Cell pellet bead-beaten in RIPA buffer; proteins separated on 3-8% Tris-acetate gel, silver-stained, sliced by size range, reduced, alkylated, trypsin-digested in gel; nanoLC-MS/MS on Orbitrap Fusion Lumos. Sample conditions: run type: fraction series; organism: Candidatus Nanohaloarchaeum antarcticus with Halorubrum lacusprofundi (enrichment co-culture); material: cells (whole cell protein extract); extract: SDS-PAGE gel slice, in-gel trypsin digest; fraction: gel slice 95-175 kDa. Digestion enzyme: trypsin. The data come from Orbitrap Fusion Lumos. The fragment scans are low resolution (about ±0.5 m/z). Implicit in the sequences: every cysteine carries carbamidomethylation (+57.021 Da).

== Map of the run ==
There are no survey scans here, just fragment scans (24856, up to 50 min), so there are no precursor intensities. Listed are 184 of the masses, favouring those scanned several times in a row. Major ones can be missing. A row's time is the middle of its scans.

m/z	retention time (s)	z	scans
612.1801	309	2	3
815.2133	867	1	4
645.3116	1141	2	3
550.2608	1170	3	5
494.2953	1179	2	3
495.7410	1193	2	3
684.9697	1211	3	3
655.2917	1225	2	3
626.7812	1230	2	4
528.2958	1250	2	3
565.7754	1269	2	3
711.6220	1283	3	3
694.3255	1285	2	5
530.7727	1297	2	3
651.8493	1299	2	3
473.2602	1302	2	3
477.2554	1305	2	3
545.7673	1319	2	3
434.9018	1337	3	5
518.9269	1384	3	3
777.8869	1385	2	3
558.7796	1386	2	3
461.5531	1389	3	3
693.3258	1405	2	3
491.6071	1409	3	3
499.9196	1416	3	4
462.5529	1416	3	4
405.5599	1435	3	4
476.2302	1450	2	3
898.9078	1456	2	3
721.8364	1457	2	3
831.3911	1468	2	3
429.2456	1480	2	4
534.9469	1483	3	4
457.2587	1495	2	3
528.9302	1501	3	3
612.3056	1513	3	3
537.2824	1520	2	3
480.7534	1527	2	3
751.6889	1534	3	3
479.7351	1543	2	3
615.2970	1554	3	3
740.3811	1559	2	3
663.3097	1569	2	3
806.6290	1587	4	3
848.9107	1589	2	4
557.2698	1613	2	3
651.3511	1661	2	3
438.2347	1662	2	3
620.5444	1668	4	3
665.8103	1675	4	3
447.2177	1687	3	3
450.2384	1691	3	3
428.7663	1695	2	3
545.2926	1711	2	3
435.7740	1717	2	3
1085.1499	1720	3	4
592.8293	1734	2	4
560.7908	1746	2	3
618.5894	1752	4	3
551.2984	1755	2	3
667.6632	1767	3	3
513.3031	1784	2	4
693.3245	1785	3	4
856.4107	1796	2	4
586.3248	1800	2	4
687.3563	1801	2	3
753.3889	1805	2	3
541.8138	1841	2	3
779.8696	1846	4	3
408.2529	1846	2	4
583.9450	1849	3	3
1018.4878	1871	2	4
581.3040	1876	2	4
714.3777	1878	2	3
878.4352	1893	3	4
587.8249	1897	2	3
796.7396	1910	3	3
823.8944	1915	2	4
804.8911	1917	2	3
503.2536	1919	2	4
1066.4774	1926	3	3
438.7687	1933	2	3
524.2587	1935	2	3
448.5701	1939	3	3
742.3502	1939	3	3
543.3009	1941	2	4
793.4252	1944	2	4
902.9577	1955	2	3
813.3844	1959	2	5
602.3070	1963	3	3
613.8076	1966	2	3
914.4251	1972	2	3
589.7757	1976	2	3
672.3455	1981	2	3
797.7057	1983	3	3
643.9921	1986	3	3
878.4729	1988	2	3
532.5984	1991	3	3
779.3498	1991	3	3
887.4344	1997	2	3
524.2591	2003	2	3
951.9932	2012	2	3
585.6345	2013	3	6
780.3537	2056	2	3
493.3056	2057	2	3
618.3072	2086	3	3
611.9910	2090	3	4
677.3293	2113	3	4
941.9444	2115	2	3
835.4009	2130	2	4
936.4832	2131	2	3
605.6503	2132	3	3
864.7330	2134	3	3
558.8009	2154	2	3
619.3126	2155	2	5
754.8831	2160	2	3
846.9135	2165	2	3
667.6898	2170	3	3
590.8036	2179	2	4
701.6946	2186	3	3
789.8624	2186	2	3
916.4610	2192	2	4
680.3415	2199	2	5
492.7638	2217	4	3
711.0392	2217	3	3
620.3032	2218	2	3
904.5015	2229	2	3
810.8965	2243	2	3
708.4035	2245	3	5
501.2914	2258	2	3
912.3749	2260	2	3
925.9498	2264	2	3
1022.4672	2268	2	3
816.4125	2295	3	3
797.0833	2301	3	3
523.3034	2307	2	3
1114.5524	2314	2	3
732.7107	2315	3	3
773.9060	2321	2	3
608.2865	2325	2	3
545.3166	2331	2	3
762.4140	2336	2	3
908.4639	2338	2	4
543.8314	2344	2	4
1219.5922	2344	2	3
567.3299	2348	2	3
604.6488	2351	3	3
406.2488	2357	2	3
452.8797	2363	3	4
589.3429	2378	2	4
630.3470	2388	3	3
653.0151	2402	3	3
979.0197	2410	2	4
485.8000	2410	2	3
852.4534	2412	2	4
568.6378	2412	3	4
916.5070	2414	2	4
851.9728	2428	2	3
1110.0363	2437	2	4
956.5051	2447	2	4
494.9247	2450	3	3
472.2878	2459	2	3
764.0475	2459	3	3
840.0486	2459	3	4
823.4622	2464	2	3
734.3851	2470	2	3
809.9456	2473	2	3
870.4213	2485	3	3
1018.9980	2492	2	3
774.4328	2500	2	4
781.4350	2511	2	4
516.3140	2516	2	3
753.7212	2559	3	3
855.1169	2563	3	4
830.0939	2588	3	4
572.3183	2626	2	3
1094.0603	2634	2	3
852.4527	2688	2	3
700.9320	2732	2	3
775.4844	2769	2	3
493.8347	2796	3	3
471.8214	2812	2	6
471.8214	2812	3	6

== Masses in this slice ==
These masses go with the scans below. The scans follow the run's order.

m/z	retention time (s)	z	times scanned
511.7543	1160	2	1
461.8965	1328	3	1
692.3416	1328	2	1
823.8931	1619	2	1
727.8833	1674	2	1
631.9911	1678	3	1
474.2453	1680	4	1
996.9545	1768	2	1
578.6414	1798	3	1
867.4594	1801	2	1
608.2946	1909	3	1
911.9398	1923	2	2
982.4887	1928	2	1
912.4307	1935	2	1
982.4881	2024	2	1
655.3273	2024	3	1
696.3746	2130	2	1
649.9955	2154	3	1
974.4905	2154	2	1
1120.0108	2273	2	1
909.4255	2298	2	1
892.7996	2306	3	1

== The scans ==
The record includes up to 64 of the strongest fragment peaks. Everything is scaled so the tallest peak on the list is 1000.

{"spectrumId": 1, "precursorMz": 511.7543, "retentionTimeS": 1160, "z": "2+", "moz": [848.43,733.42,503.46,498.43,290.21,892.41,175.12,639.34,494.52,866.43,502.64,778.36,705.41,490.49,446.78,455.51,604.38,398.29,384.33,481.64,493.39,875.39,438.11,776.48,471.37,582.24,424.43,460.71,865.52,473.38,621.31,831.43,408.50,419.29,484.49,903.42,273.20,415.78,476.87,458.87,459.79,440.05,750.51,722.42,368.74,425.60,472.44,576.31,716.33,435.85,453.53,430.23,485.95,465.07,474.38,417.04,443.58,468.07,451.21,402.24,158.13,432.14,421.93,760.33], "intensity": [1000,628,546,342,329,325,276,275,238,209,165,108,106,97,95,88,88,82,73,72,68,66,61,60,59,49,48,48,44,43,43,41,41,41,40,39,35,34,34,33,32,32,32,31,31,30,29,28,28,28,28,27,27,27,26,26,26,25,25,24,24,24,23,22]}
Best hit: INRGYEDR
Confidence in the match: 99%
Peaks accounted for:
  158.13 y1-NH3
  175.12 y1
  273.20 y2-NH3
  290.21 y2
  384.33 b3
  398.29 y6 2+
  402.24 y3-NH3
  419.29 y3
  455.51 y7 2+
  502.64 parent-H2O 2+
  582.24 y4
  604.38 b5
  621.31 y5-H2O
  639.34 y5
  705.41 a6
  716.33 b6-NH3
  733.42 b6
  778.36 y6-NH3
  831.43 b7-NH3
  848.43 b7
  892.41 y7-NH3

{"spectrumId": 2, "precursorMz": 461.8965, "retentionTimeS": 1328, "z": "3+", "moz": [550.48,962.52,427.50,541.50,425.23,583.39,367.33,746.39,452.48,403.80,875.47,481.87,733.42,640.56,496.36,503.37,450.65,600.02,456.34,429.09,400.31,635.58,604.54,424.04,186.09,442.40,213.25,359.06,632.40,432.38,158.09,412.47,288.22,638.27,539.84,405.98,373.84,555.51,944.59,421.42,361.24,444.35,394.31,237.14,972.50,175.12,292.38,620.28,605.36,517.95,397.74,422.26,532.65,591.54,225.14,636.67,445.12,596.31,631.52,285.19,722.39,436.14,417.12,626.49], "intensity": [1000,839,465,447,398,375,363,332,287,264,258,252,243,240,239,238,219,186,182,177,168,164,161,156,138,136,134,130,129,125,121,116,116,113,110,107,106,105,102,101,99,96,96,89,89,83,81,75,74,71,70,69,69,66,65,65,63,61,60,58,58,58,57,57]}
Best hit: NAVHSEYSAHLR
Confidence in the match: 99%
Peaks accounted for:
  158.09 a2 or y1-NH3
  175.12 y1
  186.09 b2
  213.25 y3 2+
  285.19 b3
  288.22 y2
  292.38 y5 2+
  367.33 y9 3+
  373.84 y6 2+
  422.26 b4
  425.23 y3
  481.87 y8 2+
  496.36 y4
  539.84 b10-H2O 2+
  541.50 y9-H2O 2+
  550.48 y9 2+
  583.39 y5
  596.31 b11-H2O 2+
  600.02 y10 2+
  620.28 b6-H2O
  626.49 y11-H2O 2+
  635.58 y11 2+
  638.27 b6
  746.39 y6
  875.47 y7
  962.52 y8

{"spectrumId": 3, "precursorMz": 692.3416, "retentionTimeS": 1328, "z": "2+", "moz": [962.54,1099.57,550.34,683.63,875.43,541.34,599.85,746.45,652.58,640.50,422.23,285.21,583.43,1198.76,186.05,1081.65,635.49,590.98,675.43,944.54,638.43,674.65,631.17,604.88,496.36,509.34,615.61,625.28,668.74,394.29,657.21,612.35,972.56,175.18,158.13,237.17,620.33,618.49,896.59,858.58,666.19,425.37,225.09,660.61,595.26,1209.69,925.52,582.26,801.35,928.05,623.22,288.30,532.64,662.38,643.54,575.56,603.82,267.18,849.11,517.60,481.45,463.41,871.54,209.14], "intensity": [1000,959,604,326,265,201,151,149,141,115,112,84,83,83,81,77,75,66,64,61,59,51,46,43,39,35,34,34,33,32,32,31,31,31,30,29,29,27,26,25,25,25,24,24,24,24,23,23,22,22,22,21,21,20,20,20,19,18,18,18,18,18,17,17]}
Same neutral mass as scan 2, at another charge and at about the same time. Shared peaks include scan 2's y4, y5, y6, y7, y8, y9 2+, y10 2+ and y11 2+.
Best hit: NAVHSEYSAHLR
Confidence in the match: 99%
Peaks accounted for:
  175.18 y1
  186.05 b2
  267.18 b3-H2O
  285.21 b3
  288.30 y2
  394.29 a4
  422.23 b4
  425.37 y3
  496.36 y4
  509.34 b5
  541.34 y9-H2O 2+
  550.34 y9 2+
  583.43 y5
  599.85 y10 2+
  620.33 b6-H2O
  635.49 y11 2+
  638.43 b6
  683.63 parent-H2O 2+
  746.45 y6
  801.35 b7
  875.43 y7
  944.54 y8-H2O
  962.54 y8
  1081.65 y9-H2O
  1099.57 y9
  1198.76 y10
  1209.69 b11

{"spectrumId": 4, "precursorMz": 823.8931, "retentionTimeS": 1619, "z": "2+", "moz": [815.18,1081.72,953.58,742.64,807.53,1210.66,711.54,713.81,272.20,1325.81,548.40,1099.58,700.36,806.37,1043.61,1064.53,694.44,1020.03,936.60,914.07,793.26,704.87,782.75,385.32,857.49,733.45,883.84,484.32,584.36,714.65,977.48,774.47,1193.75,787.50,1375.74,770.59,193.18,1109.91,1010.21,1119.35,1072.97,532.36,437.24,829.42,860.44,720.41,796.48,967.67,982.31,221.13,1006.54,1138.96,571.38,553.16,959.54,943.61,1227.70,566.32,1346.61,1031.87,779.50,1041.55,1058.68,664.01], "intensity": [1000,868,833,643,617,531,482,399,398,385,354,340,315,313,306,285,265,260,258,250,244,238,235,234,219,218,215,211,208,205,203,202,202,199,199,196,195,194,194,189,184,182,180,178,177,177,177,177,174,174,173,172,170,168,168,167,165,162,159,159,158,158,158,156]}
Best hit: YGTDEQKNYYLPR
Confidence in the match: 99%
Peaks accounted for:
  193.18 a2
  221.13 b2
  272.20 y2
  385.32 y3
  437.24 b4
  548.40 y4
  566.32 b5
  694.44 b6 or y5-NH3
  711.54 y5
  713.81 y11 2+
  742.64 y12 2+
  815.18 parent-H2O 2+
  936.60 b8
  953.58 y7
  1081.72 y8
  1099.58 b9
  1193.75 y9-NH3
  1210.66 y9
  1325.81 y10
  1375.74 b11

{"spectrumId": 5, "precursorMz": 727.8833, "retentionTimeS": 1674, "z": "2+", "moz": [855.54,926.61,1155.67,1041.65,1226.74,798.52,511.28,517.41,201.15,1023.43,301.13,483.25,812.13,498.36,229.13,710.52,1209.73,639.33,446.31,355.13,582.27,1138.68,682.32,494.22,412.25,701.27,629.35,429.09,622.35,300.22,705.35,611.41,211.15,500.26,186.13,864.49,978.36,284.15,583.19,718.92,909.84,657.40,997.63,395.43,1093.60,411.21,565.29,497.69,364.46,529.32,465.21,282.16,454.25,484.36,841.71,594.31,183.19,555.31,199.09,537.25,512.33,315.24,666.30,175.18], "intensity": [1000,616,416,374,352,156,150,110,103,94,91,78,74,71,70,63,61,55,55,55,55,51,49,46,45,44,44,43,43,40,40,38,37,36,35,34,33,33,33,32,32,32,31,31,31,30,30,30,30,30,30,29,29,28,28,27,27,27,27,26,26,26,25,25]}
Best hit: EVANDAGAPIATVAR
Confidence in the match: 99%
Peaks accounted for:
  175.18 y1
  201.15 a2
  211.15 b2-H2O
  229.13 b2
  282.16 b3-H2O
  300.22 b3
  446.31 y4
  500.26 y5-NH3
  511.28 b5-H2O
  517.41 y5
  529.32 b5
  582.27 b6-H2O
  629.35 a7
  639.33 b7-H2O
  657.40 b7
  718.92 parent-H2O 2+
  798.52 y8
  855.54 y9
  926.61 y10
  1041.65 y11
  1093.60 b12-NH3
  1138.68 y12-NH3
  1155.67 y12
  1226.74 y13

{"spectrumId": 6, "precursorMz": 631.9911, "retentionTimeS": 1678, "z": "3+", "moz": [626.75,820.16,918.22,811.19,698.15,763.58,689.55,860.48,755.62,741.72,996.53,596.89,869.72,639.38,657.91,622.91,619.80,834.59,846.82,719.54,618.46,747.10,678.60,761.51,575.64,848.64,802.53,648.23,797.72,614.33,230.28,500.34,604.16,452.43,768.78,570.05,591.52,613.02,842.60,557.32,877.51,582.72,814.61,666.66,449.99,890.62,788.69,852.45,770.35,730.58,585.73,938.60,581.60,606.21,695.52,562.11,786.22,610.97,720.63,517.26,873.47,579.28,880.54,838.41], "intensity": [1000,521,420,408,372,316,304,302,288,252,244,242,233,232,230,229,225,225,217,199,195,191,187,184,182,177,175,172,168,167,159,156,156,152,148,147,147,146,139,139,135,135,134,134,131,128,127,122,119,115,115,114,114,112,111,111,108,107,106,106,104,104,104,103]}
Best hit: RVEDRLEGSYAICAVR
Confidence in the match: 99%
Peaks accounted for:
  449.99 b7 2+
  500.34 b4
  618.46 y5
  689.55 y6
  695.52 b12 2+
  698.15 y12 2+
  755.62 y13 2+
  811.19 b14 2+
  820.16 y14 2+
  852.45 y7
  860.48 b15 2+
  869.72 y15 2+
  880.54 b7-H2O
  996.53 y9

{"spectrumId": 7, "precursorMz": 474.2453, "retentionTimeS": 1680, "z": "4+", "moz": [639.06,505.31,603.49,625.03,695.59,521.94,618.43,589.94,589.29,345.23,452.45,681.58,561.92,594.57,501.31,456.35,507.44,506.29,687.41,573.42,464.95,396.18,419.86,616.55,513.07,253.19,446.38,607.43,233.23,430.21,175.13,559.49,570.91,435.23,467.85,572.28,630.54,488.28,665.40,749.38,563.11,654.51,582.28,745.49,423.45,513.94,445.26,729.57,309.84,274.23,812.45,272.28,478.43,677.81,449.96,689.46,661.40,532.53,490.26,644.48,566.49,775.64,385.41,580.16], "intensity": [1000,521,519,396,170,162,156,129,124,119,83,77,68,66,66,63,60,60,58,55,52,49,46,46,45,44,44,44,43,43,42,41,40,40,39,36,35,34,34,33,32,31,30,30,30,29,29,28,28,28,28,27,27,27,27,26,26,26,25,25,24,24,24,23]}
Same neutral mass as scan 6, at another charge and at about the same time. Recurring here: that scan's b12 2+, y5 and y6.
Best hit: RVEDRLEGSYAICAVR
Confidence in the match: 99%
Peaks accounted for:
  175.13 y1
  274.23 y2
  345.23 y3
  505.31 y4
  506.29 y4 M+1
  521.94 b9 2+
  603.49 b10 2+
  618.43 y5
  639.06 b11 2+
  689.46 y6
  695.59 b12 2+

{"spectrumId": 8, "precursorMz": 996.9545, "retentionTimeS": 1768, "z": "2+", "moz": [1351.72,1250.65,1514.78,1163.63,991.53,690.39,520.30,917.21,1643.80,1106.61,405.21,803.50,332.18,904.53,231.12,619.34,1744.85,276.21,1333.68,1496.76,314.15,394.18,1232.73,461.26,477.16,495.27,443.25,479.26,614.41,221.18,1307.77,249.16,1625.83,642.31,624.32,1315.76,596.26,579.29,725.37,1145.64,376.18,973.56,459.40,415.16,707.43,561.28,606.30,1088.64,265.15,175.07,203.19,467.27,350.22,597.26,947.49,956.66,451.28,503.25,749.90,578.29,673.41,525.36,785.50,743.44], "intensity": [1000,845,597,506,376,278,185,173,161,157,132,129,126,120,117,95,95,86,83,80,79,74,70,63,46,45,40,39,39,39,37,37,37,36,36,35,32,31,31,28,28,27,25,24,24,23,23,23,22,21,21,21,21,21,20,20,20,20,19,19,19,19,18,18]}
Best hit: FTTEYTSGDSTIAVDETR
Confidence in the match: 99%
Peaks accounted for:
  175.07 y1
  221.18 a2
  231.12 b2-H2O
  249.16 b2
  276.21 y2
  332.18 b3-H2O
  350.22 b3
  405.21 y3
  451.28 a4
  461.26 b4-H2O
  479.26 b4
  503.25 y4-NH3
  520.30 y4
  614.41 a5
  619.34 y5
  624.32 b5-H2O
  642.31 b5
  673.41 y6-NH3
  690.39 y6
  725.37 b6-H2O
  743.44 b6
  785.50 y7-H2O
  803.50 y7
  904.53 y8
  973.56 y9-H2O
  991.53 y9
  1088.64 y10-H2O
  1106.61 y10
  1145.64 y11-H2O
  1163.63 y11
  1232.73 y12-H2O
  1250.65 y12
  1333.68 y13-H2O
  1351.72 y13
  1496.76 y14-H2O
  1514.78 y14
  1625.83 y15-H2O
  1643.80 y15
  1744.85 y16

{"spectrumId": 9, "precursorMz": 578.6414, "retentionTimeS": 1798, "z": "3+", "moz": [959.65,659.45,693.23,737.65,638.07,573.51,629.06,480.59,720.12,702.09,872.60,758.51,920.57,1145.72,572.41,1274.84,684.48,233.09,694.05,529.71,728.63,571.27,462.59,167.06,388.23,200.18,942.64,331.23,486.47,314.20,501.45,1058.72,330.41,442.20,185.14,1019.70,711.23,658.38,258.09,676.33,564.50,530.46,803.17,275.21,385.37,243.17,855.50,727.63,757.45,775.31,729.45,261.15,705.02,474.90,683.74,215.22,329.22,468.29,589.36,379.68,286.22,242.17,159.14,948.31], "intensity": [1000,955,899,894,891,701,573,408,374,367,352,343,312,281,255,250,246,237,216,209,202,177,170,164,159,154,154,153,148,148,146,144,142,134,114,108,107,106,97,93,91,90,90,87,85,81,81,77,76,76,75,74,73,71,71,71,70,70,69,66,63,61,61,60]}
Best hit: EMAQESVSNVSAIIKK
Confidence in the match: 99%
Peaks accounted for:
  233.09 a2
  243.17 b2-H2O
  261.15 b2
  275.21 y2
  314.20 b3-H2O
  330.41 y6 2+
  388.23 y3
  442.20 b4-H2O
  468.29 y13 3+
  480.59 y9 2+
  501.45 y4
  564.50 y11-H2O 2+
  571.27 b5-H2O
  572.41 y5
  573.51 y11 2+
  589.36 b5
  629.06 y12-H2O 2+
  638.07 y12 2+
  659.45 y6
  676.33 b6
  702.09 y13 2+
  728.63 y14-H2O 2+
  737.65 y14 2+
  757.45 b7-H2O
  758.51 y7
  775.31 b7
  803.17 y15 2+
  855.50 y8-NH3
  872.60 y8
  959.65 y9
  1058.72 y10
  1145.72 y11
  1274.84 y12

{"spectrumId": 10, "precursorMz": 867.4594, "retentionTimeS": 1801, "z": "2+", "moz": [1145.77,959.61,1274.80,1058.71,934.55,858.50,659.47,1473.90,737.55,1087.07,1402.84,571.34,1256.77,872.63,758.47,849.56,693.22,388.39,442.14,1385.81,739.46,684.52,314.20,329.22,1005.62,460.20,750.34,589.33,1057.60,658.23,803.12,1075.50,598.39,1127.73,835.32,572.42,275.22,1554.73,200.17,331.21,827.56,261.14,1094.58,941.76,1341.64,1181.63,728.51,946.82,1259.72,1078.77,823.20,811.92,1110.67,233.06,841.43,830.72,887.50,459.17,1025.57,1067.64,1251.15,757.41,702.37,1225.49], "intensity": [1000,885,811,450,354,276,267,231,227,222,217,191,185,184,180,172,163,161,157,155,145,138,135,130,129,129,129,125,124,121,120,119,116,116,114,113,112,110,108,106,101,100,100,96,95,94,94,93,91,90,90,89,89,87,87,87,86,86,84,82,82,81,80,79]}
The same neutral mass as scan 9, in a different charge state and at about the same time. Shared peaks include that scan's y7, y8, y9, y10, y11, y12, y14 2+ and y15 2+.
Best hit: EMAQESVSNVSAIIKK
Confidence in the match: 99%
Peaks accounted for:
  233.06 a2
  261.14 b2
  275.22 y2
  314.20 b3-H2O
  388.39 y3
  442.14 b4-H2O
  460.20 b4
  571.34 b5-H2O
  572.42 y5
  589.33 b5
  658.23 b6-H2O
  659.47 y6
  737.55 y14 2+
  757.41 b7-H2O
  758.47 y7
  803.12 y15 2+
  858.50 parent-H2O 2+
  872.63 y8
  959.61 y9
  1057.60 b10-H2O
  1058.71 y10
  1075.50 b10
  1127.73 y11-H2O
  1145.77 y11
  1256.77 y12-H2O
  1274.80 y12
  1385.81 y13-NH3
  1402.84 y13
  1473.90 y14

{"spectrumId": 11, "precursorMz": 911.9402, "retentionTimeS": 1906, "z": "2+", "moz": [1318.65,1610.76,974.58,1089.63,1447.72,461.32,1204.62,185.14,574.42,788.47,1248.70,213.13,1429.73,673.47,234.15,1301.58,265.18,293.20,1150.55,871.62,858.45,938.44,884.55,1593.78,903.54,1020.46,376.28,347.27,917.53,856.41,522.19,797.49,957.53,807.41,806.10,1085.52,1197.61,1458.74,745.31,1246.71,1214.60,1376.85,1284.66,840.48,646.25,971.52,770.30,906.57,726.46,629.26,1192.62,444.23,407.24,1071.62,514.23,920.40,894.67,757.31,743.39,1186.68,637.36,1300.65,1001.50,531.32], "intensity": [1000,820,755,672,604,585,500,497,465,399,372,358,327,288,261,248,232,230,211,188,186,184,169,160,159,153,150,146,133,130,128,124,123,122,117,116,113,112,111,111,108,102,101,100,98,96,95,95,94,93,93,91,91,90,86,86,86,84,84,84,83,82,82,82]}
Best hit: VIYENDDGEDVINLSK
Confidence in the match: 99%
Peaks accounted for:
  185.14 a2
  213.13 b2
  234.15 y2
  347.27 y3
  376.28 b3
  444.23 y4-NH3
  461.32 y4
  574.42 y5
  673.47 y6
  788.47 y7
  806.10 y14 2+
  906.57 b8
  917.53 y8
  957.53 y9-NH3
  974.58 y9
  1071.62 y10-H2O
  1089.63 y10
  1150.55 b10
  1204.62 y11
  1300.65 y12-H2O
  1301.58 y12-NH3
  1318.65 y12
  1447.72 y13
  1458.74 b13-H2O
  1593.78 y14-NH3
  1610.76 y14

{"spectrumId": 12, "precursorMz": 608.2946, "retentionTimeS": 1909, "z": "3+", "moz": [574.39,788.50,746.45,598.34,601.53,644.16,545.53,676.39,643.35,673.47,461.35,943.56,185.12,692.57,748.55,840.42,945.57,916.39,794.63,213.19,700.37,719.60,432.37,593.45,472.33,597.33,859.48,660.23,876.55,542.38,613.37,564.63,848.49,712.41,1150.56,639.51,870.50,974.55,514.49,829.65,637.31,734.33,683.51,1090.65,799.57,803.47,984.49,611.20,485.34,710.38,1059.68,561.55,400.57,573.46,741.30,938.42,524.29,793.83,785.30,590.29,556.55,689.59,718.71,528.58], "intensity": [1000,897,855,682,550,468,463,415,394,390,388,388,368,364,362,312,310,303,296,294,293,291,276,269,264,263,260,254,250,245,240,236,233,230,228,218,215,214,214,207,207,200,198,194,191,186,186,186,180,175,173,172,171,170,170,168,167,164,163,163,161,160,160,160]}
Same neutral mass as scan 11, in a different charge state and at about the same time. Shared peaks include scan 11's b2, b10, y4, y5, y6, y7 and y9.
Best hit: VIYENDDGEDVINLSK
Confidence in the match: 99%
Peaks accounted for:
  185.12 a2
  213.19 b2
  461.35 y4
  545.53 y10 2+
  574.39 y5
  673.47 y6
  734.33 b6
  788.50 y7
  974.55 y9
  1150.56 b10

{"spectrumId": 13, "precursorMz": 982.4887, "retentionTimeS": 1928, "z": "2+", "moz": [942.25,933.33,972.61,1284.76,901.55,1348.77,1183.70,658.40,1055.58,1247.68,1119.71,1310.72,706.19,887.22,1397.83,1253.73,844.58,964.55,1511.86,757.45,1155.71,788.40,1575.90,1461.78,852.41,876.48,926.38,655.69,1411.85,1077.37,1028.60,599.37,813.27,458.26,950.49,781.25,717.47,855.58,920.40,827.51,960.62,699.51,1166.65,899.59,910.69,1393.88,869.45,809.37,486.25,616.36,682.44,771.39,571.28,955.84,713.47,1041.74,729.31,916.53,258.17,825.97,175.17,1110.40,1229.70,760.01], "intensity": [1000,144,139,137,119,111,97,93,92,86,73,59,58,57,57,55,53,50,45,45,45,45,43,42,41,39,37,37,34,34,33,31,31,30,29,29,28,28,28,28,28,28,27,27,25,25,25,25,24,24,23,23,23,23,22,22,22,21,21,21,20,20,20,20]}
Best hit: GSMLNLTQM(ox)AGSVGQQAVR
Confidence in the match: 99%
Peaks accounted for:
  175.17 y1
  258.17 b3-H2O
  486.25 b5-NH3
  599.37 b6-NH3
  616.36 b6
  658.40 y6
  699.51 b7-H2O
  717.47 b7
  757.45 y7
  844.58 y8
  901.55 y9
  910.69 y17 2+
  964.55 a9
  972.61 y10
  1119.71 y11
  1229.70 y12-H2O
  1247.68 y12
  1348.77 y13
  1461.78 y14
  1575.90 y15

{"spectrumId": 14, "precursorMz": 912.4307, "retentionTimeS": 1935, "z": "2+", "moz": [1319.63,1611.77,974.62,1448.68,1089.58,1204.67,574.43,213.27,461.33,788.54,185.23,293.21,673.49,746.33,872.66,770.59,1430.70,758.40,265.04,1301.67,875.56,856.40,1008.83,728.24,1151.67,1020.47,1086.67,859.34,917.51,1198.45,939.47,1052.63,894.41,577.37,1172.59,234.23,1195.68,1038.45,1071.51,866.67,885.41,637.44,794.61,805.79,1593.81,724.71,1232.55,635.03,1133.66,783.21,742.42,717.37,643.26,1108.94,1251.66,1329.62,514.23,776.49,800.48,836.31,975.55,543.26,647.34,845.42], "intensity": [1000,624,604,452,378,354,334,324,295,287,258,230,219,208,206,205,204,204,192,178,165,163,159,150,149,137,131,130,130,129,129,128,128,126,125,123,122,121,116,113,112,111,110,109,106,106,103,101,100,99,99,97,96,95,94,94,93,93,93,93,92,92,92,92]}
Relative to scan 11, the neutral mass is about 0.98 Da heavier. Recurring here: scan 11's y4, y5, y6, y7, y8, y9, y10 and y11.
Best hit: VIYEN(deam)DDGEDVINLSK
Confidence in the match: 99%
Peaks accounted for:
  185.23 a2
  213.27 b2
  234.23 y2
  461.33 y4
  574.43 y5
  673.49 y6
  717.37 b6-H2O
  770.59 y7-H2O
  788.54 y7
  917.51 y8
  974.62 y9
  975.55 y9 M+1
  1089.58 y10
  1204.67 y11
  1232.55 b11-H2O
  1301.67 y12-H2O
  1319.63 y12
  1430.70 y13-H2O
  1448.68 y13
  1611.77 y14

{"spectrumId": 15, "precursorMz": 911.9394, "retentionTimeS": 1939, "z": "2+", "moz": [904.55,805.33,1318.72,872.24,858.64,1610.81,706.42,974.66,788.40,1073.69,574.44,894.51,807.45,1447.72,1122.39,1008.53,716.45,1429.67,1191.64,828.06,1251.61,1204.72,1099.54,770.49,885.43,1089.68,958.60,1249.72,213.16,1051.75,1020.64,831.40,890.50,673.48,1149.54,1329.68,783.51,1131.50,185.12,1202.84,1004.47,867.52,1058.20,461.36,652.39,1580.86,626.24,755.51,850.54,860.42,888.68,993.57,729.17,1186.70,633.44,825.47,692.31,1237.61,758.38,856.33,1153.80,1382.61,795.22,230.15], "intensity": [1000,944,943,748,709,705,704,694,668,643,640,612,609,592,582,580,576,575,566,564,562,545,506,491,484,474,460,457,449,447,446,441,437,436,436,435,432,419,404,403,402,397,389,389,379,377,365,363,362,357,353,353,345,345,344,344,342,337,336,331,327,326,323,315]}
Same precursor as scan 11. Recurring here: scan 11's y6, y7, y9, y10, y11, y12, y13 and y14.
Best hit: VIYENDDGEDVINLSK
Confidence in the match: 99%
Peaks accounted for:
  213.16 b2
  461.36 y4
  574.44 y5
  673.48 y6
  716.45 b6-H2O
  788.40 y7
  831.40 b7-H2O
  974.66 y9
  1089.68 y10
  1204.72 y11
  1249.72 b11
  1318.72 y12
  1447.72 y13
  1610.81 y14

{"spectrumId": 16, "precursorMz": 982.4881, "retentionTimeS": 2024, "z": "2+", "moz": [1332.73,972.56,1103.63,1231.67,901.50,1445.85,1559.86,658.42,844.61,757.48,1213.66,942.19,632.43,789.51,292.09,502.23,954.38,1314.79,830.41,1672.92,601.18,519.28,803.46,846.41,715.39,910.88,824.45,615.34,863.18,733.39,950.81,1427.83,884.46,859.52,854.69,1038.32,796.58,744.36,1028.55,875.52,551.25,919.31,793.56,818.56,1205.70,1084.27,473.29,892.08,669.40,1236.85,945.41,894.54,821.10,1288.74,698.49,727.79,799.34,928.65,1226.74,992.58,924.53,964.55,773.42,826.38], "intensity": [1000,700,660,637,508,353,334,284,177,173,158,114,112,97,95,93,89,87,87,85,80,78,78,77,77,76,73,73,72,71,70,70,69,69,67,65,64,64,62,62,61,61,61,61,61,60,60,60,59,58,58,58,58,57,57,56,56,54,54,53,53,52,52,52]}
The same precursor as scan 13, but 2 min later. A modification may sit on another residue here, which would move the fragments between the two sites. The peaks in common include scan 13's y6, y7, y8, y9 and y10.
Best hit: GSM(ox)LNLTQMAGSVGQQAVR
Confidence in the match: 99%
Peaks accounted for:
  292.09 b3
  473.29 y4
  502.23 b5-NH3
  519.28 b5
  615.34 b6-NH3
  632.43 b6
  658.42 y6
  715.39 b7-H2O
  733.39 b7
  757.48 y7
  844.61 y8
  884.46 y9-NH3
  901.50 y9
  954.38 y18 2+
  964.55 a9
  972.56 y10
  992.58 b9
  1103.63 y11
  1213.66 y12-H2O
  1231.67 y12
  1288.74 b13-H2O
  1314.79 y13-H2O
  1332.73 y13
  1427.83 y14-H2O
  1445.85 y14
  1559.86 y15
  1672.92 y16

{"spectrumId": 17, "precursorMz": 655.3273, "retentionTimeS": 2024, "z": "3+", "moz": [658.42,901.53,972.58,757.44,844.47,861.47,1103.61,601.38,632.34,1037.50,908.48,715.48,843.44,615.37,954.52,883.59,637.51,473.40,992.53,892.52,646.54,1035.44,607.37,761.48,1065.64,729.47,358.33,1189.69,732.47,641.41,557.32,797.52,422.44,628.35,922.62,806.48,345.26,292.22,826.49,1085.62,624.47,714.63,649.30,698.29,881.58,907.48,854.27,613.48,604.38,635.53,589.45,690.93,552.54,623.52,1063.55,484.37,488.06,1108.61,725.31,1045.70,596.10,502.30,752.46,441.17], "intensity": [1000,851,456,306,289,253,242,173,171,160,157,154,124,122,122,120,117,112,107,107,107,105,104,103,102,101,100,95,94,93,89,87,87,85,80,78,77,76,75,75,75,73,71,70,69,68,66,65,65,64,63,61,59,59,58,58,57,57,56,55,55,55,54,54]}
Same neutral mass as scan 16, in a different charge state and at about the same time. Shared peaks include scan 16's b9, y4, y6, y7, y8, y9, y10 and y11.
Best hit: GSM(ox)LNLTQMAGSVGQQAVR
Confidence in the match: 99%
Peaks accounted for:
  292.22 b3
  345.26 y3
  473.40 y4
  502.30 b5-NH3
  601.38 y5
  607.37 y12-H2O 2+
  615.37 b6-NH3
  632.34 b6
  641.41 y6-NH3
  658.42 y6
  757.44 y7
  826.49 y8-H2O
  843.44 b8-H2O
  844.47 y8
  861.47 b8
  901.53 y9
  972.58 y10
  992.53 b9
  1063.55 b10
  1085.62 y11-H2O
  1103.61 y11

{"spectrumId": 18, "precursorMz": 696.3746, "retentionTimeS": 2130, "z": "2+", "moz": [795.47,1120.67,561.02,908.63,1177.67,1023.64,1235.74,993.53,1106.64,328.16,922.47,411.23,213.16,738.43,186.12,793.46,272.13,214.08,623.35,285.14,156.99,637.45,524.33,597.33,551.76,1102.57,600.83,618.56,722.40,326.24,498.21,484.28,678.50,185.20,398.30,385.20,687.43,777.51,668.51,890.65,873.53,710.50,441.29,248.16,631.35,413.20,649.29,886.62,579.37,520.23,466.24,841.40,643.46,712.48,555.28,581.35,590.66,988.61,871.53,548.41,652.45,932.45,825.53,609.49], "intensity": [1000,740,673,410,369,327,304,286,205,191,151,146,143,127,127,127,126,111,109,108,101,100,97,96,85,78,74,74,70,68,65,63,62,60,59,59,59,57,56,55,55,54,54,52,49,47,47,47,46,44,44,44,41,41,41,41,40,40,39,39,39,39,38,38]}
Best hit: GVDPDIGTLLYTK
Confidence in the match: 99%
Peaks accounted for:
  156.99 b2
  248.16 y2
  272.13 b3
  398.30 y7 2+
  411.23 y3
  466.24 b5-H2O
  484.28 b5
  524.33 y4
  551.76 y10-H2O 2+
  561.02 y10 2+
  579.37 b6-H2O
  597.33 b6
  618.56 y11 2+
  637.45 y5
  687.43 parent-H2O 2+
  738.43 y6
  777.51 y7-H2O
  795.47 y7
  890.65 y8-H2O
  908.63 y8
  1023.64 y9
  1102.57 y10-H2O
  1120.67 y10
  1235.74 y11

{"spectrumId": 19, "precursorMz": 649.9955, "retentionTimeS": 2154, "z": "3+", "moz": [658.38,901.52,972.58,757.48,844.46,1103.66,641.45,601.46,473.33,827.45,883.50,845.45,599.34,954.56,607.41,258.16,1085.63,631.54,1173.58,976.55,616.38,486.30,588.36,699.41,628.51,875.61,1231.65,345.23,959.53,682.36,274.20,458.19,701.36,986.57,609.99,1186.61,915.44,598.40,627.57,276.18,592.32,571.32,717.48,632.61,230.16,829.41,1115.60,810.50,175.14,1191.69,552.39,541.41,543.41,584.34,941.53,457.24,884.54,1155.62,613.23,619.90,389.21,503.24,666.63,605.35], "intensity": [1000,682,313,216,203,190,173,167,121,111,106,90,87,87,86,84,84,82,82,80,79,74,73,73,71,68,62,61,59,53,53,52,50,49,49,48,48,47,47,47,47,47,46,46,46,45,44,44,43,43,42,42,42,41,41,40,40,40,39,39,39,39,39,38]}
Against scan 17, the neutral mass is about 16.00 Da lighter. The peaks in common include scan 17's y4, y5, y6, y7, y8, y9, y10 and y11. Moved by the same mass: that scan's b3 to 276.18, b9 to 976.55.
Best hit: GSMLNLTQMAGSVGQQAVR
Confidence in the match: 99%
Peaks accounted for:
  175.14 y1
  258.16 b3-H2O
  274.20 y2
  276.18 b3
  345.23 y3
  389.21 b4
  473.33 y4
  503.24 b5
  552.39 y11 2+
  584.34 y5-NH3
  598.40 b6-H2O
  599.34 b6-NH3
  601.46 y5
  607.41 y12-H2O 2+
  641.45 y6-NH3
  658.38 y6
  699.41 b7-H2O
  717.48 b7
  757.48 y7
  827.45 b8-H2O or y8-NH3
  844.46 y8
  883.50 y9-H2O
  901.52 y9
  954.56 y10-H2O
  959.53 b9-NH3
  972.58 y10
  976.55 b9
  1085.63 y11-H2O
  1103.66 y11
  1173.58 b12-H2O
  1191.69 b12
  1231.65 y12

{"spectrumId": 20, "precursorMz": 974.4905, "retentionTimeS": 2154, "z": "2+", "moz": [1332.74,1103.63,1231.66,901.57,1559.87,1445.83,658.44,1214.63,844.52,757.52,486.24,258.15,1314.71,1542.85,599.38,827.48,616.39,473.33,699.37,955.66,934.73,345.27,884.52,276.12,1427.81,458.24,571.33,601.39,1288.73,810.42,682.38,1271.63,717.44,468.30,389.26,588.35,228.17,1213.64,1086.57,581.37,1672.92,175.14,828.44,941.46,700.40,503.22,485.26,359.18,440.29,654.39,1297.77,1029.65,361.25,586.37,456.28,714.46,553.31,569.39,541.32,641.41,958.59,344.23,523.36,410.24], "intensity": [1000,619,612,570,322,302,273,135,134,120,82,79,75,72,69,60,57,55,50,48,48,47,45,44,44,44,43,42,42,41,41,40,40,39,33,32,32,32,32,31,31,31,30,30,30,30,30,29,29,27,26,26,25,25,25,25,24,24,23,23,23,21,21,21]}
The same neutral mass as scan 19, at another charge and at about the same time. The peaks in common include scan 19's y4, y5, y6, y7, y8, y9, y11 and y12.
Best hit: GSMLNLTQMAGSVGQQAVR
Confidence in the match: 99%
Peaks accounted for:
  175.14 y1
  258.15 b3-H2O
  276.12 b3
  345.27 y3
  361.25 a4
  389.26 b4
  456.28 y4-NH3
  473.33 y4
  485.26 b5-H2O
  486.24 b5-NH3
  503.22 b5
  588.35 a6
  599.38 b6-NH3
  601.39 y5
  616.39 b6
  641.41 y6-NH3
  658.44 y6
  699.37 b7-H2O
  717.44 b7
  757.52 y7
  844.52 y8
  884.52 y9-NH3
  901.57 y9
  958.59 b9-H2O
  1029.65 b10-H2O
  1103.63 y11
  1213.64 y12-H2O
  1214.63 y12-NH3
  1231.66 y12
  1314.71 y13-H2O
  1332.74 y13
  1427.81 y14-H2O
  1445.83 y14
  1542.85 y15-NH3
  1559.87 y15
  1672.92 y16

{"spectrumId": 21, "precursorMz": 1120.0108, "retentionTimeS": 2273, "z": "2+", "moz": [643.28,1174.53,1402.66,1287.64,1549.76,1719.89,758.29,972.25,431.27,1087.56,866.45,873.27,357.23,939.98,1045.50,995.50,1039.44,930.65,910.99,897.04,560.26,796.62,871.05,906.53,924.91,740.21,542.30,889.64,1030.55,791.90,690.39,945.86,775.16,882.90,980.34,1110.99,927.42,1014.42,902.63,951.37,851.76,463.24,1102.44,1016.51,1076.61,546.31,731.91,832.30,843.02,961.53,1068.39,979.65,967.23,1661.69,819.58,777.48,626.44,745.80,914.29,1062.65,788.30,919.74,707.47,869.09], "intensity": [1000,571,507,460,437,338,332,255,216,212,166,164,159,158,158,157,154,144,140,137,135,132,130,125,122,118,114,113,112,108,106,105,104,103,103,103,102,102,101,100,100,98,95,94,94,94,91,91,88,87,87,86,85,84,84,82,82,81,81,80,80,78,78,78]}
Best hit: LNEYGLFDISDVDDPDAGQR
Confidence in the match: 99%
Peaks accounted for:
  357.23 b3
  431.27 y4
  546.31 y5
  560.26 b5-NH3
  643.28 y6
  690.39 b6
  758.29 y7
  873.27 y8
  1087.56 y10
  1110.99 parent-H2O 2+
  1174.53 y11
  1287.64 y12
  1402.66 y13
  1549.76 y14
  1719.89 y16

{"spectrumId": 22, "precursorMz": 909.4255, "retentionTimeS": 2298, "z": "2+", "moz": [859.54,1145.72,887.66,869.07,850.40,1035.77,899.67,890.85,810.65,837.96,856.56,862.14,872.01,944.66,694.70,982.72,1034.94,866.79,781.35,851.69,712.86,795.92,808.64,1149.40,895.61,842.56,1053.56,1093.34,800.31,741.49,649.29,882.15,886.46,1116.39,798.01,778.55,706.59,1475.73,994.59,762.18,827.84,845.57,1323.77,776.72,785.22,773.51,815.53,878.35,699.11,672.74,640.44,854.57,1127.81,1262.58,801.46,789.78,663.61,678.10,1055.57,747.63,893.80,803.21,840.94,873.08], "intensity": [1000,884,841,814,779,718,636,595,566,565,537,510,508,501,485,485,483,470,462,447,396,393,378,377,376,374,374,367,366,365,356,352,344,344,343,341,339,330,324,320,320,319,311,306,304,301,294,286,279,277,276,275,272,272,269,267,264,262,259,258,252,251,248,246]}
Best hit: none found

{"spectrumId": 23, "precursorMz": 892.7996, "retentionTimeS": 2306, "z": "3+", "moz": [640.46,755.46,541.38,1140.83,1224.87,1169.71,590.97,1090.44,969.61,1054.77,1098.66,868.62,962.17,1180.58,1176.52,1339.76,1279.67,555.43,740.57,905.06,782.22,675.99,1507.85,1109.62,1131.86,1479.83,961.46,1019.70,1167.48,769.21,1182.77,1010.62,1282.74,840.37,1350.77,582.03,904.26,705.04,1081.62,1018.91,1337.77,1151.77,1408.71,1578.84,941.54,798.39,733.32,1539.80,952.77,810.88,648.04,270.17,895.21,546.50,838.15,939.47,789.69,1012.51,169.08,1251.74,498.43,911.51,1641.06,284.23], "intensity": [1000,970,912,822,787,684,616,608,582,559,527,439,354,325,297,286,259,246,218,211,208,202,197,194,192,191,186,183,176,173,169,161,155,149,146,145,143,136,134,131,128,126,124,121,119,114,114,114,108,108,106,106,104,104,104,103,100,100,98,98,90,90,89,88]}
Best hit: LDPATAADDRPVDAVAETLDVPVLGR
Confidence in the match: 99%
Peaks accounted for:
  498.43 b5
  541.38 y5
  640.46 y6
  705.04 b14 2+
  755.46 y7
  868.62 y8
  895.21 y17-H2O 2+
  904.26 y17 2+
  905.06 b18 2+
  961.46 b19 2+ or y18 2+
  969.61 y9
  1018.91 b20 2+ or y19 2+
  1054.77 y20 2+
  1090.44 y21 2+
  1098.66 y10
  1131.86 y22-H2O 2+
  1140.83 y22 2+
  1151.77 y11-H2O
  1169.71 y11
  1176.52 y23 2+
  1224.87 y24 2+
  1251.74 b25 2+ or y12-NH3
  1337.77 b13
  1339.76 y13
  1408.71 b14
  1507.85 b15
  1578.84 b16

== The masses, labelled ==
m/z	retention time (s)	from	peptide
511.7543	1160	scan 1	INRGYEDR
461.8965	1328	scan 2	NAVHSEYSAHLR
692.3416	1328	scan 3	NAVHSEYSAHLR
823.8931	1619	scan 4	YGTDEQKNYYLPR
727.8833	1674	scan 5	EVANDAGAPIATVAR
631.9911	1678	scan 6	RVEDRLEGSYAICAVR
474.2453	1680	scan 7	RVEDRLEGSYAICAVR
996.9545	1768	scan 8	FTTEYTSGDSTIAVDETR
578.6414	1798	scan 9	EMAQESVSNVSAIIKK
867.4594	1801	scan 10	EMAQESVSNVSAIIKK
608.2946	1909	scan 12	VIYENDDGEDVINLSK
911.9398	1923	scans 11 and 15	VIYENDDGEDVINLSK
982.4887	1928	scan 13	GSMLNLTQM(ox)AGSVGQQAVR
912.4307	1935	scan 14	VIYEN(deam)DDGEDVINLSK
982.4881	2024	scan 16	GSM(ox)LNLTQMAGSVGQQAVR
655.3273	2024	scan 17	GSM(ox)LNLTQMAGSVGQQAVR
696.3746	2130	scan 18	GVDPDIGTLLYTK
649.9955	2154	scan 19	GSMLNLTQMAGSVGQQAVR
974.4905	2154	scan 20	GSMLNLTQMAGSVGQQAVR
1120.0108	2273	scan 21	LNEYGLFDISDVDDPDAGQR
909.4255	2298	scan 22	unassigned
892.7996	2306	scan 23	LDPATAADDRPVDAVAETLDVPVLGR